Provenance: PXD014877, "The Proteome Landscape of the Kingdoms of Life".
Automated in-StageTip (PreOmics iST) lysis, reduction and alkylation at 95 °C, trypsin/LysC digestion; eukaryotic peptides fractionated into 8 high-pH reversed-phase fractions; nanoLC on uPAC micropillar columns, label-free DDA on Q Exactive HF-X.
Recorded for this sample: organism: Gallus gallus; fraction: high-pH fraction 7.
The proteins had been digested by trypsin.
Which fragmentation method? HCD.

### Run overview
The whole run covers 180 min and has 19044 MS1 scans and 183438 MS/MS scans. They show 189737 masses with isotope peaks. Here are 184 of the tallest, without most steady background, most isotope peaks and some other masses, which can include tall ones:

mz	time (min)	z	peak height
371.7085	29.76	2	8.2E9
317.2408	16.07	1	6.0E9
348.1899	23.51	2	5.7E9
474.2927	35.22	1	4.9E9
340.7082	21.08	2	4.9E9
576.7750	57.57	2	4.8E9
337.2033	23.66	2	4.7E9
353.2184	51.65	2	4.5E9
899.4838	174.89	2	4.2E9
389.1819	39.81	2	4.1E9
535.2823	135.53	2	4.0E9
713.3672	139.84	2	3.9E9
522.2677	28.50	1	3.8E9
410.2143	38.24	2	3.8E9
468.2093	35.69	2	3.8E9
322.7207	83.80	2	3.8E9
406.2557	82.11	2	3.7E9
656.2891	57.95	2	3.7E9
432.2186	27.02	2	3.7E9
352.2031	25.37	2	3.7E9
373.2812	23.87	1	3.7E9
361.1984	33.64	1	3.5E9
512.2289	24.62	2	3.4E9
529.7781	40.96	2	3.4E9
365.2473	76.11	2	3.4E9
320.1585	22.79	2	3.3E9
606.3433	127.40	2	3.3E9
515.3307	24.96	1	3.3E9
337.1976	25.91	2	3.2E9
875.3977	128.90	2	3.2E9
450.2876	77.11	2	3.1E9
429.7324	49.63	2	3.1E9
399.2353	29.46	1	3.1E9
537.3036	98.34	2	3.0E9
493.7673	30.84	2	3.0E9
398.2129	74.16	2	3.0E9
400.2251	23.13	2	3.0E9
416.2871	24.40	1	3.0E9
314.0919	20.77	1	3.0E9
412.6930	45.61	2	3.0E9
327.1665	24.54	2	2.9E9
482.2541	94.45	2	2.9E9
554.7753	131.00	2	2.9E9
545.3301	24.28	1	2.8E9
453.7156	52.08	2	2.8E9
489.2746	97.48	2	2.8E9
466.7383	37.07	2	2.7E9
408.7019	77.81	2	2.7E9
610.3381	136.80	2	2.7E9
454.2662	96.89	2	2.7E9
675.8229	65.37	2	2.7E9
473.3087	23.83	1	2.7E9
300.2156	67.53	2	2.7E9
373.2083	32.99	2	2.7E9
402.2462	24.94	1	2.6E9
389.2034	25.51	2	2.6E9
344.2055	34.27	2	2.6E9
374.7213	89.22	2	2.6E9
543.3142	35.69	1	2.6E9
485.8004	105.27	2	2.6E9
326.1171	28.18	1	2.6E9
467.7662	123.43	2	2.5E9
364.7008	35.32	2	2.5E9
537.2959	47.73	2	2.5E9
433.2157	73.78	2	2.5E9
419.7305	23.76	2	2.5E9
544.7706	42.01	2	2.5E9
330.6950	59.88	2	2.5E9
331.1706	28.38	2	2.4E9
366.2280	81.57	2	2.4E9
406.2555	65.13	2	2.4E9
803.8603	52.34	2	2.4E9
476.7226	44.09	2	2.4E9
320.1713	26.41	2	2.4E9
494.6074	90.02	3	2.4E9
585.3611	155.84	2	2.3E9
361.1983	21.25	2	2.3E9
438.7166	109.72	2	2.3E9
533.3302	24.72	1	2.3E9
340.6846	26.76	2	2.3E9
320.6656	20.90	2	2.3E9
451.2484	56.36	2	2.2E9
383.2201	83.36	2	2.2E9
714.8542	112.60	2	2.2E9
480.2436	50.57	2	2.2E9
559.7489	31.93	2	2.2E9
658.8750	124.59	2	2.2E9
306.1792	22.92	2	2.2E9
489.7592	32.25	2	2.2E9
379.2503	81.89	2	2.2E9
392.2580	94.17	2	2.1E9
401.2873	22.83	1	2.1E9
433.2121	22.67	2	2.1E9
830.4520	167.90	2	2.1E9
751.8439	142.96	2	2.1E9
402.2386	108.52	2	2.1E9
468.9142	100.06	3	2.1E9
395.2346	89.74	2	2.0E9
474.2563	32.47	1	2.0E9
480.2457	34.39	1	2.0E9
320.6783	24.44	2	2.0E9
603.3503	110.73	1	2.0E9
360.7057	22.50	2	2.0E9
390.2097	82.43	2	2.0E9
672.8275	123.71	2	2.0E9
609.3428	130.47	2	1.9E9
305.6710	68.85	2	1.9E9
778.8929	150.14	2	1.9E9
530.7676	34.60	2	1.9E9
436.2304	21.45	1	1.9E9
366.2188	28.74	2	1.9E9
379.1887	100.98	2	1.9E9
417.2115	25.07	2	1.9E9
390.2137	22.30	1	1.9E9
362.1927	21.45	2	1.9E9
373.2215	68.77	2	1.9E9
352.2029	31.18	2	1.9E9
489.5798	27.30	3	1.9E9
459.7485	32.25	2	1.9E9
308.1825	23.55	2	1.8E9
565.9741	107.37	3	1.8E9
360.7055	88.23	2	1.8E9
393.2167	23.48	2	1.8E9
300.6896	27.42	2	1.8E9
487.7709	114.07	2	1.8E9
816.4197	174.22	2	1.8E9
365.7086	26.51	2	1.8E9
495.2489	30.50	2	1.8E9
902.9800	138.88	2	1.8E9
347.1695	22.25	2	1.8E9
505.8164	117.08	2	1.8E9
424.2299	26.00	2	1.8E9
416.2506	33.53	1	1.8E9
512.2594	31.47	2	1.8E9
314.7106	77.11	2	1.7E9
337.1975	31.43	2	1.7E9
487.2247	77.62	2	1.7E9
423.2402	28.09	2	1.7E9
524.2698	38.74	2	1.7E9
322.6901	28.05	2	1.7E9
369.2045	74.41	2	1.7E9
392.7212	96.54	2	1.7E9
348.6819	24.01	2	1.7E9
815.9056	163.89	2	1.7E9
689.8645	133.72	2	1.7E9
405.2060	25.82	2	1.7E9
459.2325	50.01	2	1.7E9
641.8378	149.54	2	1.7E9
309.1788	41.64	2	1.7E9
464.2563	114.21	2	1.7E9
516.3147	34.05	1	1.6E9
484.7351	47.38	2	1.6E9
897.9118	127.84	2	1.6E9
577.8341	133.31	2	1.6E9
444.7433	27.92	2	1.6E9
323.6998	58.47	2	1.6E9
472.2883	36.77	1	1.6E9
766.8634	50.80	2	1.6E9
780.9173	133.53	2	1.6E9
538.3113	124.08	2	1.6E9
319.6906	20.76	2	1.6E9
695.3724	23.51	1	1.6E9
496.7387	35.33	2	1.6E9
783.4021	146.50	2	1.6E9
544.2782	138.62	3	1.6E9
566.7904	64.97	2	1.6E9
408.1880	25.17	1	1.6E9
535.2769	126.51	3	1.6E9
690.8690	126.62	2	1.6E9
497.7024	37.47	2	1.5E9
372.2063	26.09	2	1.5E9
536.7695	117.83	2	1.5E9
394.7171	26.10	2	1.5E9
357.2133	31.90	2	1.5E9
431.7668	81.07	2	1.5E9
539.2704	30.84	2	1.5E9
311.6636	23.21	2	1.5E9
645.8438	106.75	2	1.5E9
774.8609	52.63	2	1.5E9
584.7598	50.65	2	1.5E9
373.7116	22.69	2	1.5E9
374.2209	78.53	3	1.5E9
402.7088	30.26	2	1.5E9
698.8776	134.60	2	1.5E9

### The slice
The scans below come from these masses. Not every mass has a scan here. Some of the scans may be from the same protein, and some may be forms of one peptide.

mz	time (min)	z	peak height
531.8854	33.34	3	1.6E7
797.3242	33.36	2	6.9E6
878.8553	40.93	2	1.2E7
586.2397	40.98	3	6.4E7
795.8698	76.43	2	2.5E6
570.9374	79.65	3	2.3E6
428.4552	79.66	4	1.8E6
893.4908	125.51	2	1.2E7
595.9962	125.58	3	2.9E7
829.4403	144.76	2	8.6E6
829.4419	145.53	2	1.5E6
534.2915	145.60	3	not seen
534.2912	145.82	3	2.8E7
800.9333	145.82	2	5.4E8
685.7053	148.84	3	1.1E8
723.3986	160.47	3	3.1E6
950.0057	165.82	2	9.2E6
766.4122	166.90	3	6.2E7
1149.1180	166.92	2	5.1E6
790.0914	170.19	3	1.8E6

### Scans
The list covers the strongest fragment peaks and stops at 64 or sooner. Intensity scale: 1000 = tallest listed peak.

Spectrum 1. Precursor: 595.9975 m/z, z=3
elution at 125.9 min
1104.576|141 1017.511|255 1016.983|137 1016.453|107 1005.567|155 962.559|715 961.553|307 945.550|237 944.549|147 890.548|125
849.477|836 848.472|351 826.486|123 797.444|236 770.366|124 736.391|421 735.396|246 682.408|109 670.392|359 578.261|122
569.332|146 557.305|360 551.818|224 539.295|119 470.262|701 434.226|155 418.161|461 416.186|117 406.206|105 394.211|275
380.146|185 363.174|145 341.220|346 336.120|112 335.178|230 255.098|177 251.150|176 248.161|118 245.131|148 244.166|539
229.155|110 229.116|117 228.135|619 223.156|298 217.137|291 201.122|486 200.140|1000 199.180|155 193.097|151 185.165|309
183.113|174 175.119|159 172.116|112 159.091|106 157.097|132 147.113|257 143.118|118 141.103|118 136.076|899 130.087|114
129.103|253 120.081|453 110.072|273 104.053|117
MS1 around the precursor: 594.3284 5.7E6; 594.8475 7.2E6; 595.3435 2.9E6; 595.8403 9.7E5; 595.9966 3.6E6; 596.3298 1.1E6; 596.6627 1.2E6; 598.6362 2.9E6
Ranking: {"K(cam)GVNTLVGYDLVPEPK": 0.70, "another sequence or form": 0.30}
From: Cytochrome c oxidase subunit 5A, mitochondrial (COX5A, A0A8V0ZU95), if the peptide is right
Fragment matches:
129.10: y1-H2O
130.09: y1-NH3
136.08: imm(Y)
147.11: y1
244.17: y2
336.12: int GYD
470.26: y4
539.30: b5-H2O
557.31: b5
569.33: y5
670.39: b6
682.41: y6
797.44: y7
826.49: b8
1104.58: b10

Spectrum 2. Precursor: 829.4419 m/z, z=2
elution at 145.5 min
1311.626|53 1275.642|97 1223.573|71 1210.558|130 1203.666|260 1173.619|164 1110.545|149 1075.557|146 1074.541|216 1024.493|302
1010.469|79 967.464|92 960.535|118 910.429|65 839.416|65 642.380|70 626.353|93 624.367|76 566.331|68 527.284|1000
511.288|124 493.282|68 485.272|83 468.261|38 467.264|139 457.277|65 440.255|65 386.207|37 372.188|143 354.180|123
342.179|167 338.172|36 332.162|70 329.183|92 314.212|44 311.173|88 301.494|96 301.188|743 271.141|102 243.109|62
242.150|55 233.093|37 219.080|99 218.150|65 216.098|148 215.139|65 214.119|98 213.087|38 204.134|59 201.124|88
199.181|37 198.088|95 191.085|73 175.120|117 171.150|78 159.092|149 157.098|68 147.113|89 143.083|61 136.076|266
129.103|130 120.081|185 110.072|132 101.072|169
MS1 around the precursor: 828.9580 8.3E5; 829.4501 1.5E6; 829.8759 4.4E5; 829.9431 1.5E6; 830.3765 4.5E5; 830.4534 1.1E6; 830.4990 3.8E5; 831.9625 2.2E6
Ranking: {"GVNTLVGYDLVPEPK(cam)": 0.55, "another sequence or form": 0.45}
From: Cytochrome c oxidase subunit 5A, mitochondrial (COX5A, A0A8V0ZU95), if the peptide is right
Fragment matches:
129.10: a2
136.08: imm(Y)
157.10: b2
198.09: int NT-H2O
204.13: y1
214.12: int VN
215.14: int TL
216.10: int NT
271.14: b3
301.19: y2
311.17: int NTL-H2O
329.18: int NTL
354.18: b4-H2O
372.19: b4
457.28: a5
467.26: b5-H2O
485.27: b5
527.28: y4
566.33: b6-H2O
626.35: y5
1074.54: y9
1173.62: y10

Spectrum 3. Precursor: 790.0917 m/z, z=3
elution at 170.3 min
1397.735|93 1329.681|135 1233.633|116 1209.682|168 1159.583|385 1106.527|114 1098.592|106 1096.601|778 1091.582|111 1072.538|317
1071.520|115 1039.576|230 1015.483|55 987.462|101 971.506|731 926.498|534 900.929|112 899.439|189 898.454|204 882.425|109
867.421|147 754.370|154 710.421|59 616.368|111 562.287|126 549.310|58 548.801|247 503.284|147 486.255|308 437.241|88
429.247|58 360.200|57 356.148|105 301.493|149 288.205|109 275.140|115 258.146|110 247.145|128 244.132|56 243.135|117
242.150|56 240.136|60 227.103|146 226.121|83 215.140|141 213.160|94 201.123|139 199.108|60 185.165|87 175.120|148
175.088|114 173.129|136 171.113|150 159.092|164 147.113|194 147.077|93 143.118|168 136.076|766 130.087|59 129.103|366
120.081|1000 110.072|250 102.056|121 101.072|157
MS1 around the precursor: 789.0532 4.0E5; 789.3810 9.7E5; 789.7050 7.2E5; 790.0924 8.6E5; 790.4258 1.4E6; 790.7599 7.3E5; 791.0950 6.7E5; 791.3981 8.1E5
Ranking: {"ELRPTLSELGISTPEELGLDKA": 0.90}
From: Cytochrome c oxidase subunit 5A, mitochondrial (COX5A, A0A8V0ZU95)
Fragment matches:
102.06: a1
201.12: y2-NH3
215.14: a2
240.14: b4-NH3++
243.14: b2
258.15: int GIS
356.15: int PEE
486.26: y9++
503.28: y5
548.80: b10++
616.37: y6
710.42: b6
926.50: b8
971.51: y9
1039.58: b9
1072.54: y10
1096.60: b10
1159.58: y11
1209.68: b11
1329.68: y13

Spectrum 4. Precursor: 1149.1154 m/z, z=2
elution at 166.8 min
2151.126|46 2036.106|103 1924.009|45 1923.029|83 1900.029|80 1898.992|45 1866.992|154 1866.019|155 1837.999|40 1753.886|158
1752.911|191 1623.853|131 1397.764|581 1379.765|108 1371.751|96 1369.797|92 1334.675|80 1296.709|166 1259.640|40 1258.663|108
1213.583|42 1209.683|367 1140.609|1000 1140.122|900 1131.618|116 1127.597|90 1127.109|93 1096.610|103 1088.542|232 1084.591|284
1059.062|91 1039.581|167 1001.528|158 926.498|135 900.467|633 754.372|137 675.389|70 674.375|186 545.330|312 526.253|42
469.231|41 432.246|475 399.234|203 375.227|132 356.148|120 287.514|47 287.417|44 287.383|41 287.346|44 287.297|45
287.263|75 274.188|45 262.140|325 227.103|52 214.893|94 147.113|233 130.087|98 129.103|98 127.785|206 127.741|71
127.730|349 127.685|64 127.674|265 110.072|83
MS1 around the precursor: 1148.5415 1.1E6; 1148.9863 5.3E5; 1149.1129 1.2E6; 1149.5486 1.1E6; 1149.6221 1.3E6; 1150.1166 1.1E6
Compared with scan 3, this peptide measures about 71.04 Da lighter. The peaks in common include that scan's b8, b9, b10 and b11. Shifted by that mass: that scan's y5 to 432.25 (y4 here), y6 to 545.33 (y5 here), y9 to 900.47 (y8 here), y11 to 1088.54 (y10 here), y13 to 1258.66 (y12 here).
Ranking: {"ELRPTLSELGISTPEELGLDK": 0.99}
From: Cytochrome c oxidase subunit 5A, mitochondrial (COX5A, A0A8V0ZU95)
Fragment matches:
129.10: y1-H2O
130.09: y1-NH3
147.11: y1
227.10: int PE
262.14: y2
356.15: int PEE
375.23: y3
399.23: b3
432.25: y4
469.23: int PEEL
526.25: int PEELG
545.33: y5
674.38: y6
900.47: y8
926.50: b8
1001.53: y9
1039.58: b9
1084.59: y20++
1088.54: y10
1096.61: b10
1140.12: prec-H2O++
1140.61: prec-NH3++
1209.68: b11
1258.66: y12
1296.71: b12
1371.75: y13
1379.77: b13-H2O
1397.76: b13
1623.85: b15
1752.91: b16
1838.00: a17
1866.02: b17
1898.99: y18
1923.03: b18
2036.11: b19
2151.13: b20

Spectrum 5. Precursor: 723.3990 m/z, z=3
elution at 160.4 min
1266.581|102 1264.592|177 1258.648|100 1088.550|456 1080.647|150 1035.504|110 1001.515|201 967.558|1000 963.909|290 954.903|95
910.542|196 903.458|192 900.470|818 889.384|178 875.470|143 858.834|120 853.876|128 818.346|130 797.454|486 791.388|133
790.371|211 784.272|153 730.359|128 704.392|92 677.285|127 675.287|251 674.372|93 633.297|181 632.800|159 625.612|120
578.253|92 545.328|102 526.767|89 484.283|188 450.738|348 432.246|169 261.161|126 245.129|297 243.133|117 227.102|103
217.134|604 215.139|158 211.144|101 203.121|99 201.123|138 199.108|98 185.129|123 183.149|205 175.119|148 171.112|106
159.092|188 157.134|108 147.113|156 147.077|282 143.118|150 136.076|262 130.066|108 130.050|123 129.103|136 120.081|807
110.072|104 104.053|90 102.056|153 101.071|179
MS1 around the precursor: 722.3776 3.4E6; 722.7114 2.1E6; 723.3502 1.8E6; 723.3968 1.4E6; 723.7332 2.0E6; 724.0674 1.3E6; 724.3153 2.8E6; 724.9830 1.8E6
Compared with scan 4, the neutral mass is about 129.04 Da lighter. Shared peaks include that scan's y1, y4, y5, y6, y8, y9, y10 and y12. Shifted by that mass: scan 4's b8 to 797.45 (b7 here), b9 to 910.54 (b8 here), b10 to 967.56 (b9 here), b11 to 1080.65 (b10 here).
Ranking: {"LRPTLSELGISTPEELGLDK": 0.99}
From: Cytochrome c oxidase subunit 5A, mitochondrial (COX5A, A0A8V0ZU95)
Fragment matches:
102.06: imm(E)
129.10: y1-H2O
147.11: y1
175.12: b3-H2O++
432.25: y4
450.74: y8++
484.28: b9++
545.33: y5
674.37: y6
797.45: b7
900.47: y8
910.54: b8
967.56: b9
1001.52: y9
1080.65: b10
1088.55: y10
1258.65: y12

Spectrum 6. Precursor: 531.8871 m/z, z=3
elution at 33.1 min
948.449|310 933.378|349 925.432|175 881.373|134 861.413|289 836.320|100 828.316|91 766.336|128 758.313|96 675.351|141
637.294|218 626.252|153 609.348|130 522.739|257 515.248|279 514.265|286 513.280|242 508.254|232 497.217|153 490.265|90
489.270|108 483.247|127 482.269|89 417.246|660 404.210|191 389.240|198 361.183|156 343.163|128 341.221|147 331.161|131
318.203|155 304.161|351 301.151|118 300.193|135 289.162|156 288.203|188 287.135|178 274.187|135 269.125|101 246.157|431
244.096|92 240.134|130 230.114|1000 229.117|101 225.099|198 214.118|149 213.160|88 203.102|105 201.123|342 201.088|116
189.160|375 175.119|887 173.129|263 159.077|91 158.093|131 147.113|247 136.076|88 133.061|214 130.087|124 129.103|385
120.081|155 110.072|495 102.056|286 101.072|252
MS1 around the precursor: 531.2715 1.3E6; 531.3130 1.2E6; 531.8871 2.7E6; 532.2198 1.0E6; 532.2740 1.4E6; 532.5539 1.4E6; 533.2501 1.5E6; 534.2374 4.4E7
Ranking: {"SHGSQESDEEFDAR": 0.99}
From: Cytochrome c oxidase subunit 5A, mitochondrial (COX5A, A0A8V0ZU95)
Fragment matches:
101.07: imm(Q)
102.06: imm(E)
110.07: imm(H)
120.08: imm(F)
158.09: y1-NH3
175.12: y1
225.10: b2
246.16: y2
361.18: y3
497.22: b5
508.25: y4
626.25: b6
637.29: y5
766.34: y6
828.32: b8
881.37: y7

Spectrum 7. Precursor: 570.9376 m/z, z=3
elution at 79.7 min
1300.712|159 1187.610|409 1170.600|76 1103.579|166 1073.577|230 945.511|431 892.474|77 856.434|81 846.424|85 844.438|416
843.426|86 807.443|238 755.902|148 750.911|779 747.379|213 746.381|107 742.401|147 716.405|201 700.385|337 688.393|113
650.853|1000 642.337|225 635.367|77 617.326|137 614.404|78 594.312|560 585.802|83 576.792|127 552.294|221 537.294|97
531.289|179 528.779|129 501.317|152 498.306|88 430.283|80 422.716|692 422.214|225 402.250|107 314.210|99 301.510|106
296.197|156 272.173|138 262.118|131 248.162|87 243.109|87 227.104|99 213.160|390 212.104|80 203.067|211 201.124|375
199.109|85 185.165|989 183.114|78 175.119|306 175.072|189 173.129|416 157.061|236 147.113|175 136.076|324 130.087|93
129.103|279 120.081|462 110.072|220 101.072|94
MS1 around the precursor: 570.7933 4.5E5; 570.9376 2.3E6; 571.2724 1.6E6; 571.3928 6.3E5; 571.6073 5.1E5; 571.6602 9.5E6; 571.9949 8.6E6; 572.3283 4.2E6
Ranking: {"SDGSFNPNAWHHITK": 0.90}
From: RFX5 N-terminal domain-containing protein (A0A1D5P264)
Fragment matches:
110.07: imm(H)
120.08: imm(F)
129.10: y1-H2O
130.09: y1-NH3
147.11: y1
175.07: a2
203.07: b2
248.16: y2
498.31: y4
552.29: y9++
635.37: y5
892.47: y7
1103.58: y9

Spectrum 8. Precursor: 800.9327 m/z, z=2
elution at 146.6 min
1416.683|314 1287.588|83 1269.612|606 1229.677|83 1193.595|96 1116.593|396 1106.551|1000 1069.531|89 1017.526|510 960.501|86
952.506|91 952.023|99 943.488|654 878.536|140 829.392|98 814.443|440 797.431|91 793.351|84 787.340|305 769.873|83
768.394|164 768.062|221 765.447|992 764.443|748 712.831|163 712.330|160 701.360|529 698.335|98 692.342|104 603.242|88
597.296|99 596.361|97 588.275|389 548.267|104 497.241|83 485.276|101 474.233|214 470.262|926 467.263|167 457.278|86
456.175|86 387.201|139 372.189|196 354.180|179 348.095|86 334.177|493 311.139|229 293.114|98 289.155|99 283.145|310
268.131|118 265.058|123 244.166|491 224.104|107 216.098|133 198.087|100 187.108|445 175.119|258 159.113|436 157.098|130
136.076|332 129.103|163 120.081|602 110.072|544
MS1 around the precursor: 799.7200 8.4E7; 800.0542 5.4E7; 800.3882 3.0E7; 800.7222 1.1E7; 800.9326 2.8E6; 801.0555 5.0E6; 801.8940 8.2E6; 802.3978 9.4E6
Ranking: {"GVNTLVGYDLVPEPK": 0.99}
From: Cytochrome c oxidase subunit 5A, mitochondrial (COX5A, A0A8V0ZU95)
Fragment matches:
129.10: a2
136.08: imm(Y)
157.10: b2
244.17: y2
354.18: b4-H2O
372.19: b4
457.28: a5
467.26: b5-H2O
470.26: y4
485.28: b5
797.43: y7
943.49: y8-NH3
960.50: y8
1017.53: y9
1116.59: y10
1229.68: y11

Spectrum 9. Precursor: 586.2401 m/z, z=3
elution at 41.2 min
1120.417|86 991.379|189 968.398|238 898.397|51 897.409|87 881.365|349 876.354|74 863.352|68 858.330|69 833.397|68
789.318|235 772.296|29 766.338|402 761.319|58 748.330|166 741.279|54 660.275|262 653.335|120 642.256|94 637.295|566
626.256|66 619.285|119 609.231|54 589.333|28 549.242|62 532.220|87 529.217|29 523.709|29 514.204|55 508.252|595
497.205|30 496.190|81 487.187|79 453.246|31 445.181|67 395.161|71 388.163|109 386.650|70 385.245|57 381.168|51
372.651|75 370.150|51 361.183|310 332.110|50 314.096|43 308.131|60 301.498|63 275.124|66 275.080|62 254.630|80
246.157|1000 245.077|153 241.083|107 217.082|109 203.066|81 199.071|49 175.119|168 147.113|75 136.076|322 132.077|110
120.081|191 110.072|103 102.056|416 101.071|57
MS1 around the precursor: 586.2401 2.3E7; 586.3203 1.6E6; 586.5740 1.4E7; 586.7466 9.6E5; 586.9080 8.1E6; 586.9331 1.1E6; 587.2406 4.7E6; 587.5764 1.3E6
Against scan 6, this peptide measures about 163.06 Da heavier. Recurring here: scan 6's y1, y2, y3, y4, y5, y6 and y7. Moved by the same mass: scan 6's b2 to 388.16 (b3 here), b5 to 660.28 (b6 here), b6 to 789.32 (b7 here), b8 to 991.38 (b9 here).
Ranking: {"YSHGSQESDEEFDAR": 0.99}
From: Cytochrome c oxidase subunit 5A, mitochondrial (COX5A, A0A8V0ZU95)
Fragment matches:
101.07: imm(Q)
102.06: imm(E)
110.07: imm(H)
120.08: imm(F)
136.08: imm(Y)
175.12: y1
199.07: int ES-H2O
203.07: int SD
217.08: int ES
245.08: int DE
246.16: y2
254.63: y4++
332.11: int ESD
361.18: y3
370.15: b3-H2O
386.65: b7-NH3++
388.16: b3
395.16: b7++
445.18: b4
487.19: b9-H2O++
496.19: b9++
508.25: y4
514.20: b5-H2O
532.22: b5
619.29: y5-H2O
637.30: y5
660.28: b6
748.33: y6-H2O
761.32: a7
766.34: y6
772.30: b7-NH3
789.32: b7
863.35: y7-H2O
876.35: b8
881.37: y7
968.40: y8
991.38: b9
1120.42: b10

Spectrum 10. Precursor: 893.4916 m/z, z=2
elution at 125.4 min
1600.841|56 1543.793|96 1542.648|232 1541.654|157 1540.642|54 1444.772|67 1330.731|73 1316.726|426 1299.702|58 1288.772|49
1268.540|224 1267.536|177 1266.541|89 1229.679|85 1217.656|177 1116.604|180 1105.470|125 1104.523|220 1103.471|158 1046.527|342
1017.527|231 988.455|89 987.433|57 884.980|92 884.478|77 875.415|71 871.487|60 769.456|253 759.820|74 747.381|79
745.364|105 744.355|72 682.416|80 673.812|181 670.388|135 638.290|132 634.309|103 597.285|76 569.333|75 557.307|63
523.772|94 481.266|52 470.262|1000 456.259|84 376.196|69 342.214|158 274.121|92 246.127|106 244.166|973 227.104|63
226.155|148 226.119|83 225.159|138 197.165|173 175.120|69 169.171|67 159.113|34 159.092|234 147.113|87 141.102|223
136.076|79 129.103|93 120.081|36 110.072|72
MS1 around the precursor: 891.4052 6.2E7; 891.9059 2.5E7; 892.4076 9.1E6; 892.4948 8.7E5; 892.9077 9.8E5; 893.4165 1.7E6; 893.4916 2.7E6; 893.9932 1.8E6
Relative to scan 8, the neutral mass is about 185.12 Da heavier. Shared peaks include that scan's y2, y4, y9, y10 and y11. Shifted by that mass: that scan's b2 to 342.21 (b3 here), b4 to 557.31 (b5 here), b5 to 670.39 (b6 here).
Ranking: {"K(cam)GVNTLVGYDLVPEPK": 0.70, "(cam)-KGVNTLVGYDLVPEPK": 0.05, "another sequence or form": 0.25}
The site of the modification is ambiguous.
From: Cytochrome c oxidase subunit 5A, mitochondrial (COX5A, A0A8V0ZU95), if the peptide is right
Fragment matches under the best match:
129.10: y1-H2O
136.08: imm(Y)
147.11: y1
226.12: b2-NH3
226.16: y2-H2O
227.10: int PE
244.17: y2
342.21: b3
456.26: b4
470.26: y4
557.31: b5
569.33: y5
670.39: b6
682.42: y6
769.46: b7
884.98: prec-NH3++
1017.53: y9
1116.60: y10
1217.66: b11
1229.68: y11
1299.70: b12-NH3
1316.73: b12
1330.73: y12
1444.77: y13

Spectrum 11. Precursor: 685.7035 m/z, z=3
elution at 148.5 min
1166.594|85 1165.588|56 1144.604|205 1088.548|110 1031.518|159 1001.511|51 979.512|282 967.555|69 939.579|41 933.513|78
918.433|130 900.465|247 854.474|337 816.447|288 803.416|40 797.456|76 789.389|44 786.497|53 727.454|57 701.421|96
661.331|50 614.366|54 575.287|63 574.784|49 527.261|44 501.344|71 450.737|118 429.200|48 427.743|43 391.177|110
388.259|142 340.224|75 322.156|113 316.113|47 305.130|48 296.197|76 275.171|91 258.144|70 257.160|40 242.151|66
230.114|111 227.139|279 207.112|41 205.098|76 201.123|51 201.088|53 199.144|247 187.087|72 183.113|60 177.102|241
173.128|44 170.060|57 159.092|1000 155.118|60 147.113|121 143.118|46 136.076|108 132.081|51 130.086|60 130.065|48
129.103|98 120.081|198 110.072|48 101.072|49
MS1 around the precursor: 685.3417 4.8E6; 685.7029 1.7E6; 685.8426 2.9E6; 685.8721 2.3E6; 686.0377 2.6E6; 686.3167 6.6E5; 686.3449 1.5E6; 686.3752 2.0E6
Against scan 5, the neutral mass is about 113.09 Da lighter. The peaks in common include that scan's y1, y8, y8++, y9 and y10. Shifted by that mass, divided by the ion's charge: that scan's b8 to 797.46 (b7 here), b9 to 854.47 (b8 here), b9++ to 427.74 (b8++ here), b10 to 967.56 (b9 here).
Ranking: {"RPTLSELGISTPEELGLDK": 0.90}
From: Cytochrome c oxidase subunit 5A, mitochondrial (COX5A, A0A8V0ZU95)
Fragment matches:
129.10: y1-H2O
130.09: y1-NH3
147.11: y1
427.74: b8++
450.74: y8++
797.46: b7
803.42: y7
854.47: b8
900.47: y8
967.56: b9
1001.51: y9
1088.55: y10

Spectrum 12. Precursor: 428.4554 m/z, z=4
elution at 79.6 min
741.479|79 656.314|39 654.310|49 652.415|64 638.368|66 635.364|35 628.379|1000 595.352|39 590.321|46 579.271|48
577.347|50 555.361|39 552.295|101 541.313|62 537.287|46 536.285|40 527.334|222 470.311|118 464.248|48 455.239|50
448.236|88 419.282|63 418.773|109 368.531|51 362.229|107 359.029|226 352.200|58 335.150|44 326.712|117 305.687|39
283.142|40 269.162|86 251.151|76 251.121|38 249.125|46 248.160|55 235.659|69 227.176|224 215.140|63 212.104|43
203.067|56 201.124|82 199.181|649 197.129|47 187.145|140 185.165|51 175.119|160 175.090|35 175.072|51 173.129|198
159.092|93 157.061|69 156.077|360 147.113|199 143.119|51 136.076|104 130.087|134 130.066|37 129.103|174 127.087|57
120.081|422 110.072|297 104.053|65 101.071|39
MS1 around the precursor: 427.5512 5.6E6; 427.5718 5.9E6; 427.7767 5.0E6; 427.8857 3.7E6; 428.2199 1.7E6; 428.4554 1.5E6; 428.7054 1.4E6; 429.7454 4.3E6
Same neutral mass as scan 7, in a different charge state and at about the same time. The peaks in common include that scan's b2, y1, y2, y5 and y9++.
Ranking: {"SDGSFNPNAWHHITK": 0.90}
From: RFX5 N-terminal domain-containing protein (A0A1D5P264)
Fragment matches:
110.07: imm(H)
120.08: imm(F)
129.10: y1-H2O
130.09: y1-NH3
147.11: y1
159.09: imm(W)
175.07: a2
203.07: b2
248.16: y2
283.14: int PNA
352.20: int HIT
368.53: y9+++
552.30: y9++
635.36: y5

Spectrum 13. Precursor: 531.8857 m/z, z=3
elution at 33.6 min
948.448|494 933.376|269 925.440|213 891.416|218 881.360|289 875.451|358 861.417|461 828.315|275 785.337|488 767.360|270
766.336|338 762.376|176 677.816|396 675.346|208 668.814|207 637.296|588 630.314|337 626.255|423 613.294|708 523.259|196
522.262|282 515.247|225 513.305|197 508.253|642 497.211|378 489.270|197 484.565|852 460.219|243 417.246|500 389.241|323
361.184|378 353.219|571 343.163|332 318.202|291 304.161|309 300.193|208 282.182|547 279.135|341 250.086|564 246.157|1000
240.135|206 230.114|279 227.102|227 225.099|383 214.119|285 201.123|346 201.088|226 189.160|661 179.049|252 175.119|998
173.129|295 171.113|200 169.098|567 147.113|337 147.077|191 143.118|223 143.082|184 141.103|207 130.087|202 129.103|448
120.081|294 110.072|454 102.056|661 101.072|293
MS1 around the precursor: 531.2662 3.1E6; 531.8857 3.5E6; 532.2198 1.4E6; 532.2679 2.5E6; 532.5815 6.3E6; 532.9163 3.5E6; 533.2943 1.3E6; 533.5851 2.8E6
The same precursor as scan 6. Shared peaks include scan 6's b8, y1, y2, y3, y4, y5, y6 and y7.
Ranking: {"SHGSQESDEEFDAR": 0.99}
From: Cytochrome c oxidase subunit 5A, mitochondrial (COX5A, A0A8V0ZU95)
Fragment matches:
101.07: imm(Q)
102.06: imm(E)
110.07: imm(H)
120.08: imm(F)
175.12: y1
225.10: b2
246.16: y2
361.18: y3
497.21: b5
508.25: y4
626.26: b6
637.30: y5
766.34: y6
828.32: b8
881.36: y7

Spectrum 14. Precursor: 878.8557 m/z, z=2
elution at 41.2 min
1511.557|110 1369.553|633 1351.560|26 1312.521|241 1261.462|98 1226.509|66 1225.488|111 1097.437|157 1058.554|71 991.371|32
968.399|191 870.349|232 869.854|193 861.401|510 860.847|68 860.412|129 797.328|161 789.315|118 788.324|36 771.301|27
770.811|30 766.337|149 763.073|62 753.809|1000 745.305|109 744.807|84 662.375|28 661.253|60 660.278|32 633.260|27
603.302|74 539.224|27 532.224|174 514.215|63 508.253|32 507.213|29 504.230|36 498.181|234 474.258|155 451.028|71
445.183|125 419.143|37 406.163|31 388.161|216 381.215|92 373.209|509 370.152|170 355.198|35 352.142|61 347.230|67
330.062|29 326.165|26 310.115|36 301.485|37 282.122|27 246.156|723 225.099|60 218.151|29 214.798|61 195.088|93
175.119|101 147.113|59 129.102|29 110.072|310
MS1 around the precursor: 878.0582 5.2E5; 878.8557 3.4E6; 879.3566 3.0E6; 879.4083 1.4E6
The same neutral mass as scan 9, at another charge and at about the same time. The peaks in common include that scan's b6, b7, b9, y1, y2, y4, y6 and y8.
Ranking: {"YSHGSQESDEEFDAR": 0.99}
From: Cytochrome c oxidase subunit 5A, mitochondrial (COX5A, A0A8V0ZU95)
Fragment matches:
110.07: imm(H)
175.12: y1
195.09: int HG
225.10: int SH
246.16: y2
282.12: int SHG
370.15: b3-H2O
388.16: b3
406.16: int EEF
445.18: b4
508.25: y4
660.28: b6
744.81: y13-H2O++
745.31: y13-NH3++
753.81: y13++
766.34: y6
771.30: b7-H2O
788.32: y14-H2O++
789.32: b7
797.33: y14++
869.85: prec-H2O++
870.35: prec-NH3++
968.40: y8
991.37: b9
1097.44: y9
1225.49: y10
1312.52: y11
1369.55: y12
1511.56: b13

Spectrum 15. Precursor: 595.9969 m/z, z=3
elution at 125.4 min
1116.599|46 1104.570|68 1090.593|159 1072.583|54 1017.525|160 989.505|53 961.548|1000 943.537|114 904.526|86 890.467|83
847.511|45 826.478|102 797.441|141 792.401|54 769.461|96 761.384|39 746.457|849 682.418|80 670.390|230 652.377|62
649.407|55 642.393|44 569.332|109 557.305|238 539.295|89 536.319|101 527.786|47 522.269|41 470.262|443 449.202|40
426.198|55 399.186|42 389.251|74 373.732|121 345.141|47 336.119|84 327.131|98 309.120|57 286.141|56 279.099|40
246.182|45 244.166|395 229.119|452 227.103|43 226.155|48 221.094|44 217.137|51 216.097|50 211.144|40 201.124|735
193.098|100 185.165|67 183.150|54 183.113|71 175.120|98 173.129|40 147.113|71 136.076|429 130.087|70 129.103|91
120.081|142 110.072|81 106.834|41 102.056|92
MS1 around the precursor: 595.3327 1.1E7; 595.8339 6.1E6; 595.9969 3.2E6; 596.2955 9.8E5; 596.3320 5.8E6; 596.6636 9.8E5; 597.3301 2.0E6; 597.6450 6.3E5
Against scan 8, the neutral mass is about 185.12 Da heavier. Recurring here: that scan's y2, y4, y7, y9 and y10. Moved by the same mass: that scan's b4 to 557.31 (b5 here), b5 to 670.39 (b6 here).
Ranking: {"K(cam)GVNTLVGYDLVPEPK": 0.65, "(cam)-KGVNTLVGYDLVPEPK": 0.05, "another sequence or form": 0.30}
The site of the modification is ambiguous.
From: Cytochrome c oxidase subunit 5A, mitochondrial (COX5A, A0A8V0ZU95), if the peptide is right
Fragment matches under the best match:
102.06: imm(E)
129.10: y1-H2O
130.09: y1-NH3
136.08: imm(Y)
147.11: y1
226.16: y2-H2O
244.17: y2
336.12: int GYD
449.20: int GYDL
470.26: y4
539.30: b5-H2O
557.31: b5
569.33: y5
642.39: a6
652.38: b6-H2O
670.39: b6
682.42: y6
769.46: b7
797.44: y7
826.48: b8
1017.53: y9
1104.57: b10
1116.60: y10

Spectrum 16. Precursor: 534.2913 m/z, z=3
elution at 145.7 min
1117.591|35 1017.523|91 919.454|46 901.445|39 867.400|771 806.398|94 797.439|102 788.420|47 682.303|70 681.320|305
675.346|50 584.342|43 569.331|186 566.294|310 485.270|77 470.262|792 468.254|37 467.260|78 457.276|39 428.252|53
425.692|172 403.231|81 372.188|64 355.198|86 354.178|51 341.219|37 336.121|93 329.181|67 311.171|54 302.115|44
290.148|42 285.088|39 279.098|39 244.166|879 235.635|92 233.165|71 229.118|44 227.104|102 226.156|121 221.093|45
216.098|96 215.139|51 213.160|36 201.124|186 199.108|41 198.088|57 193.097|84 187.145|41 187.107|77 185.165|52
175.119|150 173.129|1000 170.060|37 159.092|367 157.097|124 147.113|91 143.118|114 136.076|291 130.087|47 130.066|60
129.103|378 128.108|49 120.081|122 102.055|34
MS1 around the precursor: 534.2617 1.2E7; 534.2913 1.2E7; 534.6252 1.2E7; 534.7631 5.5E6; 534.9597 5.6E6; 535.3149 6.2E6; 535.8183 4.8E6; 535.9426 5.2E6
Same neutral mass as scan 8, in a different charge state. Recurring here: that scan's b2, b4, b5, y2, y4, y7 and y9.
Ranking: {"GVNTLVGYDLVPEPK": 0.99}
From: Cytochrome c oxidase subunit 5A, mitochondrial (COX5A, A0A8V0ZU95)
Fragment matches:
102.06: imm(E)
129.10: a2
130.09: y1-NH3
136.08: imm(Y)
147.11: y1
157.10: b2
185.17: int LV-CO
187.11: y3++
187.15: int TL-CO
193.10: int GY-CO
198.09: int NT-H2O
199.11: int PE-CO
201.12: int DL-CO
213.16: int LV
215.14: int TL
216.10: int NT
221.09: int GY
226.16: y2-H2O
227.10: int PE
229.12: int DL
235.64: y4++
244.17: y2
279.10: int YD
311.17: int NTL-H2O
329.18: int NTL
336.12: int GYD
354.18: b4-H2O
355.20: y3-H2O
372.19: b4
428.25: int VNTL
457.28: a5
467.26: b5-H2O
470.26: y4
485.27: b5
569.33: y5
584.34: b6
797.44: y7
901.45: b9-H2O
919.45: b9
1017.52: y9

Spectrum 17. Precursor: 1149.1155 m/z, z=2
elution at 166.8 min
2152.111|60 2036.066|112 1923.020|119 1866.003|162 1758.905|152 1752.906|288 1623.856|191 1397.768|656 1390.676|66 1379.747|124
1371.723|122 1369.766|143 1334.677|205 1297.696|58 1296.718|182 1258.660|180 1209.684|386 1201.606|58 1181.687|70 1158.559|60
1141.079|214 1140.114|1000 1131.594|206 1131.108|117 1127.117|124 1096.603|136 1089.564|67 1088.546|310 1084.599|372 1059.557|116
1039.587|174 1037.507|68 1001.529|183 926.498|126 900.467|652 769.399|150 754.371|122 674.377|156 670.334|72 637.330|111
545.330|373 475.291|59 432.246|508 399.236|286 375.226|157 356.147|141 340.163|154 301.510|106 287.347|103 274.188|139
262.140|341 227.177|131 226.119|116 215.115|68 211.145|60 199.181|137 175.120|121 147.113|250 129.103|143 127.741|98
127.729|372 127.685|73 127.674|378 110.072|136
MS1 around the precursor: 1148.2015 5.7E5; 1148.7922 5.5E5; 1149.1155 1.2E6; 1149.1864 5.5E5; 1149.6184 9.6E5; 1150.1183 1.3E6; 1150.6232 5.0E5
Same precursor as scan 4 and at about the same time. The peaks in common include that scan's y5, y6, y8, y9, y10, y12, y13 and y20++.
Ranking: {"ELRPTLSELGISTPEELGLDK": 0.99}
From: Cytochrome c oxidase subunit 5A, mitochondrial (COX5A, A0A8V0ZU95)
Fragment matches:
129.10: y1-H2O
147.11: y1
262.14: y2
356.15: int PEE
375.23: y3
399.24: b3
432.25: y4
545.33: y5
674.38: y6
900.47: y8
926.50: b8
1001.53: y9
1039.59: b9
1084.60: y20++
1088.55: y10
1096.60: b10
1140.11: prec-H2O++
1181.69: a11
1209.68: b11
1258.66: y12
1296.72: b12
1369.77: a13
1371.72: y13
1379.75: b13-H2O
1397.77: b13
1623.86: b15
1752.91: b16
1866.00: b17
1923.02: b18
2036.07: b19

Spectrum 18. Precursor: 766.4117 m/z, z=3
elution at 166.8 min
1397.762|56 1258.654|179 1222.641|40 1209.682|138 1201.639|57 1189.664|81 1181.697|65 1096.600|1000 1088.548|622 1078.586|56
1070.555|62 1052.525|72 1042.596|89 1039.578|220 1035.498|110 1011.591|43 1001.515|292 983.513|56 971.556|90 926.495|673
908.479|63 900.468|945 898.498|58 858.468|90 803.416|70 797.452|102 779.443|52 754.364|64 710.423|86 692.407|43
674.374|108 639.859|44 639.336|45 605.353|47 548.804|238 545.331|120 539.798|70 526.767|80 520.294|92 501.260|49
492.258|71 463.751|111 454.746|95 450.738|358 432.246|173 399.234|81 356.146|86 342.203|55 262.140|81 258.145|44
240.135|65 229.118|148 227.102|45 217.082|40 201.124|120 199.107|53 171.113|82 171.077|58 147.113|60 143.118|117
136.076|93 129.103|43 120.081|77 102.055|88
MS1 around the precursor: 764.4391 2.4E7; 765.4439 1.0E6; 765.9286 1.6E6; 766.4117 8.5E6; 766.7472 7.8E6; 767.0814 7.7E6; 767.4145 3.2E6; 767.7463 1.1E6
Same neutral mass as scan 4, at another charge and at about the same time. Recurring here: that scan's y2, y4, y5, y6, y8, y9, y10 and y12.
Ranking: {"ELRPTLSELGISTPEELGLDK": 0.99}
From: Cytochrome c oxidase subunit 5A, mitochondrial (COX5A, A0A8V0ZU95)
Fragment matches:
102.06: a1
129.10: y1-H2O
143.12: int LG-CO
147.11: y1
171.11: int LG
199.11: int PT
201.12: int LS
217.08: int SE
227.10: int PE
229.12: int LD
240.14: b4-NH3++
258.15: int GIS
262.14: y2
356.15: int PEE
399.23: b3
432.25: y4
450.74: y8++
454.75: b8-H2O++
463.75: b8++
492.26: y9-H2O++
501.26: y9++
520.29: b9++
539.80: b10-H2O++
545.33: y5
548.80: b10++
639.34: int PEELGL
639.86: b12-H2O++
674.37: y6
692.41: b6-H2O
710.42: b6
779.44: b7-H2O
797.45: b7
803.42: y7
898.50: a8
900.47: y8
908.48: b8-H2O
926.50: b8
983.51: y9-H2O
1001.52: y9
1011.59: a9
1039.58: b9
1078.59: b10-H2O
1088.55: y10
1096.60: b10
1181.70: a11
1201.64: y11
1209.68: b11
1258.65: y12
1397.76: b13

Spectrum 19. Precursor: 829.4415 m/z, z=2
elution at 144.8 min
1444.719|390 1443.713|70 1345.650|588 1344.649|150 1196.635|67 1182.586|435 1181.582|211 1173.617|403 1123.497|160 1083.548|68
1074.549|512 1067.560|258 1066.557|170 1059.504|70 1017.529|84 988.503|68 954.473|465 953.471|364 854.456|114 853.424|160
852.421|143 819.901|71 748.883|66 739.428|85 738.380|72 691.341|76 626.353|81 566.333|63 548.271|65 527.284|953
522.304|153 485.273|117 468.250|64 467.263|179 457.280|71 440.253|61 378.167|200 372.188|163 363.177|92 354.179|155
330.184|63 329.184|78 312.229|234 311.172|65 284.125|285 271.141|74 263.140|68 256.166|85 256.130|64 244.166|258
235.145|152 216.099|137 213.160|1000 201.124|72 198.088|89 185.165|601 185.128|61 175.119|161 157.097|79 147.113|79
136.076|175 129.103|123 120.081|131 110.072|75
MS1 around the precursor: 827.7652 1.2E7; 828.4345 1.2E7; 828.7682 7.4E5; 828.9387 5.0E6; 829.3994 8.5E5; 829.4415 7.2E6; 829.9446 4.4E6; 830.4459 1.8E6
Compared with scan 16, this peptide measures about 57.02 Da heavier. The peaks in common include scan 16's b2, b4, b5, y1 and y2. Shifted by that mass: that scan's y4 to 527.28, y5 to 626.35, y7 to 854.46, y9 to 1074.55.
Ranking: {"GVNTLVGYDLVPE(cam)PK": 0.75, "another sequence or form": 0.25}
From: Cytochrome c oxidase subunit 5A, mitochondrial (COX5A, A0A8V0ZU95), if the peptide is right
Fragment matches:
129.10: a2
136.08: imm(Y)
147.11: y1
157.10: b2
244.17: y2
271.14: b3
311.17: int NTL-H2O
329.18: int NTL
354.18: b4-H2O
372.19: b4
457.28: a5
467.26: b5-H2O
468.25: b5-NH3
485.27: b5
527.28: y4
566.33: b6-H2O
626.35: y5
854.46: y7
1017.53: y8
1074.55: y9
1173.62: y10

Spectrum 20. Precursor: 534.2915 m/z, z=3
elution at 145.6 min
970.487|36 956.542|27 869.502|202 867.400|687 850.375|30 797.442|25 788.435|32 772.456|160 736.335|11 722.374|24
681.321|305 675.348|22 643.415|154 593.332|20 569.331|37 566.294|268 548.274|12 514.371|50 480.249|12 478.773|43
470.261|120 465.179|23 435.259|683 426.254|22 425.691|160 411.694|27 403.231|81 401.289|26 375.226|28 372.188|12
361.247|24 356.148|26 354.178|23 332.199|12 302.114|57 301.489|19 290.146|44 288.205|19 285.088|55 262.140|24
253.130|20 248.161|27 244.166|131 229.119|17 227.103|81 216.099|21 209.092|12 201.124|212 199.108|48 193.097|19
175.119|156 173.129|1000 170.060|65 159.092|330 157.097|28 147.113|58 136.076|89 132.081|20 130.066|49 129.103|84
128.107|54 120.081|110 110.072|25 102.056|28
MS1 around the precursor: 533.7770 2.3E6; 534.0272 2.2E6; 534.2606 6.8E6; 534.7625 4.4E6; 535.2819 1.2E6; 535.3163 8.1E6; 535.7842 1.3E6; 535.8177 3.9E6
The same precursor as scan 16 and at about the same time. Recurring here: scan 16's b2, b4, y1, y2, y4, y5 and y7.
Ranking: {"GVNTLVGYDLVPEPK": 0.90}
From: Cytochrome c oxidase subunit 5A, mitochondrial (COX5A, A0A8V0ZU95)
Fragment matches:
102.06: imm(E)
129.10: a2
136.08: imm(Y)
147.11: y1
157.10: b2
244.17: y2
253.13: b3-H2O
354.18: b4-H2O
372.19: b4
470.26: y4
569.33: y5
797.44: y7

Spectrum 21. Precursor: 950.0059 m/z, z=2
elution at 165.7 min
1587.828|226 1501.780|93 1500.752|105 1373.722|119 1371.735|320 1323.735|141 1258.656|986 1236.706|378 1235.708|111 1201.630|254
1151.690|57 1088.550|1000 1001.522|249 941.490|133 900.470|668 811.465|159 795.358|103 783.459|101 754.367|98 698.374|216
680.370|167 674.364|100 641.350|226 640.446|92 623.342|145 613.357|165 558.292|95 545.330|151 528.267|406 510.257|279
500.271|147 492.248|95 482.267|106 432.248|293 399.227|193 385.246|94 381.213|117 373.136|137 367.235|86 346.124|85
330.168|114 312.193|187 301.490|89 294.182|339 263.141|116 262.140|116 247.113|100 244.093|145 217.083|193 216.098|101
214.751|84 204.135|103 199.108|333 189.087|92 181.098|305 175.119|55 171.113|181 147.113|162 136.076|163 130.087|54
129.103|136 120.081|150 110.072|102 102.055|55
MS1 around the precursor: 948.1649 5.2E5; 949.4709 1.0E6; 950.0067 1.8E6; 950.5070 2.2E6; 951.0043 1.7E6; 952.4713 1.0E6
Compared with scan 11, this peptide measures about 156.09 Da lighter. Recurring here: that scan's y1, y8, y9 and y10. Moved by the same mass: that scan's b7 to 641.35 (b6 here), b8 to 698.37 (b7 here), b9 to 811.47 (b8 here).
Ranking: {"PTLSELGISTPEELGLDK": 0.99}
From: Cytochrome c oxidase subunit 5A, mitochondrial (COX5A, A0A8V0ZU95)
Fragment matches:
102.06: imm(E)
129.10: y1-H2O
130.09: y1-NH3
147.11: y1
171.11: a2
181.10: b2-H2O
189.09: int ST
199.11: b2
217.08: int SE
262.14: y2
294.18: b3-H2O
312.19: b3
330.17: int LSE
381.21: b4-H2O
399.23: b4
432.25: y4
500.27: a5
510.26: b5-H2O
528.27: b5
545.33: y5
613.36: a6
623.34: b6-H2O
641.35: b6
674.36: y6
680.37: b7-H2O
698.37: b7
783.46: a8
811.47: b8
900.47: y8
941.49: prec-NH3++
1001.52: y9
1088.55: y10
1201.63: y11
1258.66: y12
1371.74: y13
1587.83: y15

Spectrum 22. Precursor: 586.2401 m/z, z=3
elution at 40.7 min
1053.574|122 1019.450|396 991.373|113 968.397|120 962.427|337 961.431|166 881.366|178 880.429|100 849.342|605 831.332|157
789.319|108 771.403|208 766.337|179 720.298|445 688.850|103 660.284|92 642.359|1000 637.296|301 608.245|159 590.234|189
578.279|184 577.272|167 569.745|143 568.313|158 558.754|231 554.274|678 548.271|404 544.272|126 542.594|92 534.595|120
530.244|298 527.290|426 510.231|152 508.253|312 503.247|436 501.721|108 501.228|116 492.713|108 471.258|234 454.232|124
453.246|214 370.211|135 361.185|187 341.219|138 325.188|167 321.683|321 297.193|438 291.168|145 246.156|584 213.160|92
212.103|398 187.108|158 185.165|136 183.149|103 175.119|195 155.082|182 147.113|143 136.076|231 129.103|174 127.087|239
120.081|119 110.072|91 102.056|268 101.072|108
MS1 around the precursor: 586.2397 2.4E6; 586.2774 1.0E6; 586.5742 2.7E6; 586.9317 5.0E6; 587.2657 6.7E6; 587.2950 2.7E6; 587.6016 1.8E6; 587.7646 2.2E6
Same precursor as scan 9. Recurring here: that scan's y1, y2, y3, y4, y5, y6, y7 and y8.
Ranking: {"YSHGSQESDEEFDAR": 0.99}
From: Cytochrome c oxidase subunit 5A, mitochondrial (COX5A, A0A8V0ZU95)
Fragment matches:
101.07: imm(Q)
102.06: imm(E)
110.07: imm(H)
120.08: imm(F)
136.08: imm(Y)
175.12: y1
246.16: y2
361.19: y3
508.25: y4
637.30: y5
766.34: y6
789.32: b7
881.37: y7
968.40: y8
991.37: b9

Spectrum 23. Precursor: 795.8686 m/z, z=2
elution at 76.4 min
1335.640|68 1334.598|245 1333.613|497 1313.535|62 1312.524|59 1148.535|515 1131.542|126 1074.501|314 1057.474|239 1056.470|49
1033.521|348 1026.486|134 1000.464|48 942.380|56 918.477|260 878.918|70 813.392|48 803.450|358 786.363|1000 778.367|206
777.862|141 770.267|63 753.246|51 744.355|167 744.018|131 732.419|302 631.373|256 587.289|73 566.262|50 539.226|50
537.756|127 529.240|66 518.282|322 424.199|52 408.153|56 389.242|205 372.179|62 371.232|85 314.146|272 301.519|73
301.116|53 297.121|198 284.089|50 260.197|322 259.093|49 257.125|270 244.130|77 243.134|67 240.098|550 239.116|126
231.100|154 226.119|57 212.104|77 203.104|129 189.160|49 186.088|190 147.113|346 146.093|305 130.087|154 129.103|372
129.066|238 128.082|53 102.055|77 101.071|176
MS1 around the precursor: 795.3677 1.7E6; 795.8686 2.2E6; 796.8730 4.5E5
Ranking: {"QQGQDDDATLEELK at M+1": 0.99}
From: RFX5 N-terminal domain-containing protein (A0A1D5P264)
Fragment matches:
101.07: a1
102.06: imm(E)
129.10: y1-H2O
130.09: y1-NH3
147.11: y1
186.09: int QG
231.10: int EE-CO
239.12: b2-H2O
240.10: b2-NH3
243.13: int LE
257.13: b2
259.09: int EE
260.20: y2
297.12: b3-NH3
301.12: int GQD
314.15: b3
371.23: y3-H2O
372.18: int LEE
389.24: y3
424.20: b4-H2O
518.28: y4
539.23: b5-H2O
566.26: y10-NH3++
631.37: y5
732.42: y6
770.27: b7-NH3
786.36: prec-H2O++
803.45: y7
918.48: y8
1148.54: y10
1312.52: b12-H2O
1313.54: b12-H2O iso1
1333.61: y12

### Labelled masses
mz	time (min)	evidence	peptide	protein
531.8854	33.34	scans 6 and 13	SHGSQESDEEFDAR	COX5A
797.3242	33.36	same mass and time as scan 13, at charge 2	SHGSQESDEEFDAR	COX5A
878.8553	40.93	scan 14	YSHGSQESDEEFDAR	COX5A
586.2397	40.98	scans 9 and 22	YSHGSQESDEEFDAR	COX5A
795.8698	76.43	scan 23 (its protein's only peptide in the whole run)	QQGQDDDATLEELK at M+1	RFX5 N-terminal domain-containing protein (A0A1D5P264) (rests on one peptide)
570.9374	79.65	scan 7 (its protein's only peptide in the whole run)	SDGSFNPNAWHHITK	RFX5 N-terminal domain-containing protein (A0A1D5P264) (rests on one peptide)
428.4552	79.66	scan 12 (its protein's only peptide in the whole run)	SDGSFNPNAWHHITK	RFX5 N-terminal domain-containing protein (A0A1D5P264) (rests on one peptide)
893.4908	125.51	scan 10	K(cam)GVNTLVGYDLVPEPK (uncertain)	COX5A, if the peptide is right
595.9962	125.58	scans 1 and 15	K(cam)GVNTLVGYDLVPEPK (uncertain)	COX5A, if the peptide is right
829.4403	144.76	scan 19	GVNTLVGYDLVPE(cam)PK (uncertain)	COX5A, if the peptide is right
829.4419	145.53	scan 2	GVNTLVGYDLVPEPK(cam) (uncertain)	COX5A, if the peptide is right
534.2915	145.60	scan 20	GVNTLVGYDLVPEPK	COX5A
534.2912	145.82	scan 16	GVNTLVGYDLVPEPK	COX5A
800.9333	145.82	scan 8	GVNTLVGYDLVPEPK	COX5A
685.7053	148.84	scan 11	RPTLSELGISTPEELGLDK	COX5A
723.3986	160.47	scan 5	LRPTLSELGISTPEELGLDK	COX5A
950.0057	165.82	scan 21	PTLSELGISTPEELGLDK	COX5A
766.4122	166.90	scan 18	ELRPTLSELGISTPEELGLDK	COX5A
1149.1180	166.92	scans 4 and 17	ELRPTLSELGISTPEELGLDK	COX5A
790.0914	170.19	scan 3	ELRPTLSELGISTPEELGLDKA	COX5A

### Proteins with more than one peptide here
- Scans 3, 4, 5, 6, 8, 9, 11, 13, 14, 16, 17, 18, 20, 21 and 22: 8 peptides of Cytochrome c oxidase subunit 5A, mitochondrial (COX5A, A0A8V0ZU95). These scans cover residues 26-40, 58-72 and 114-135 of its 135 residues. Scans 1, 2, 10, 15 and 19 may belong here too.
- Scans 7, 12 and 23: 2 peptides of RFX5 N-terminal domain-containing protein (A0A1D5P264). These scans cover residues 612-626 and 1250-1263 of its 1299 residues.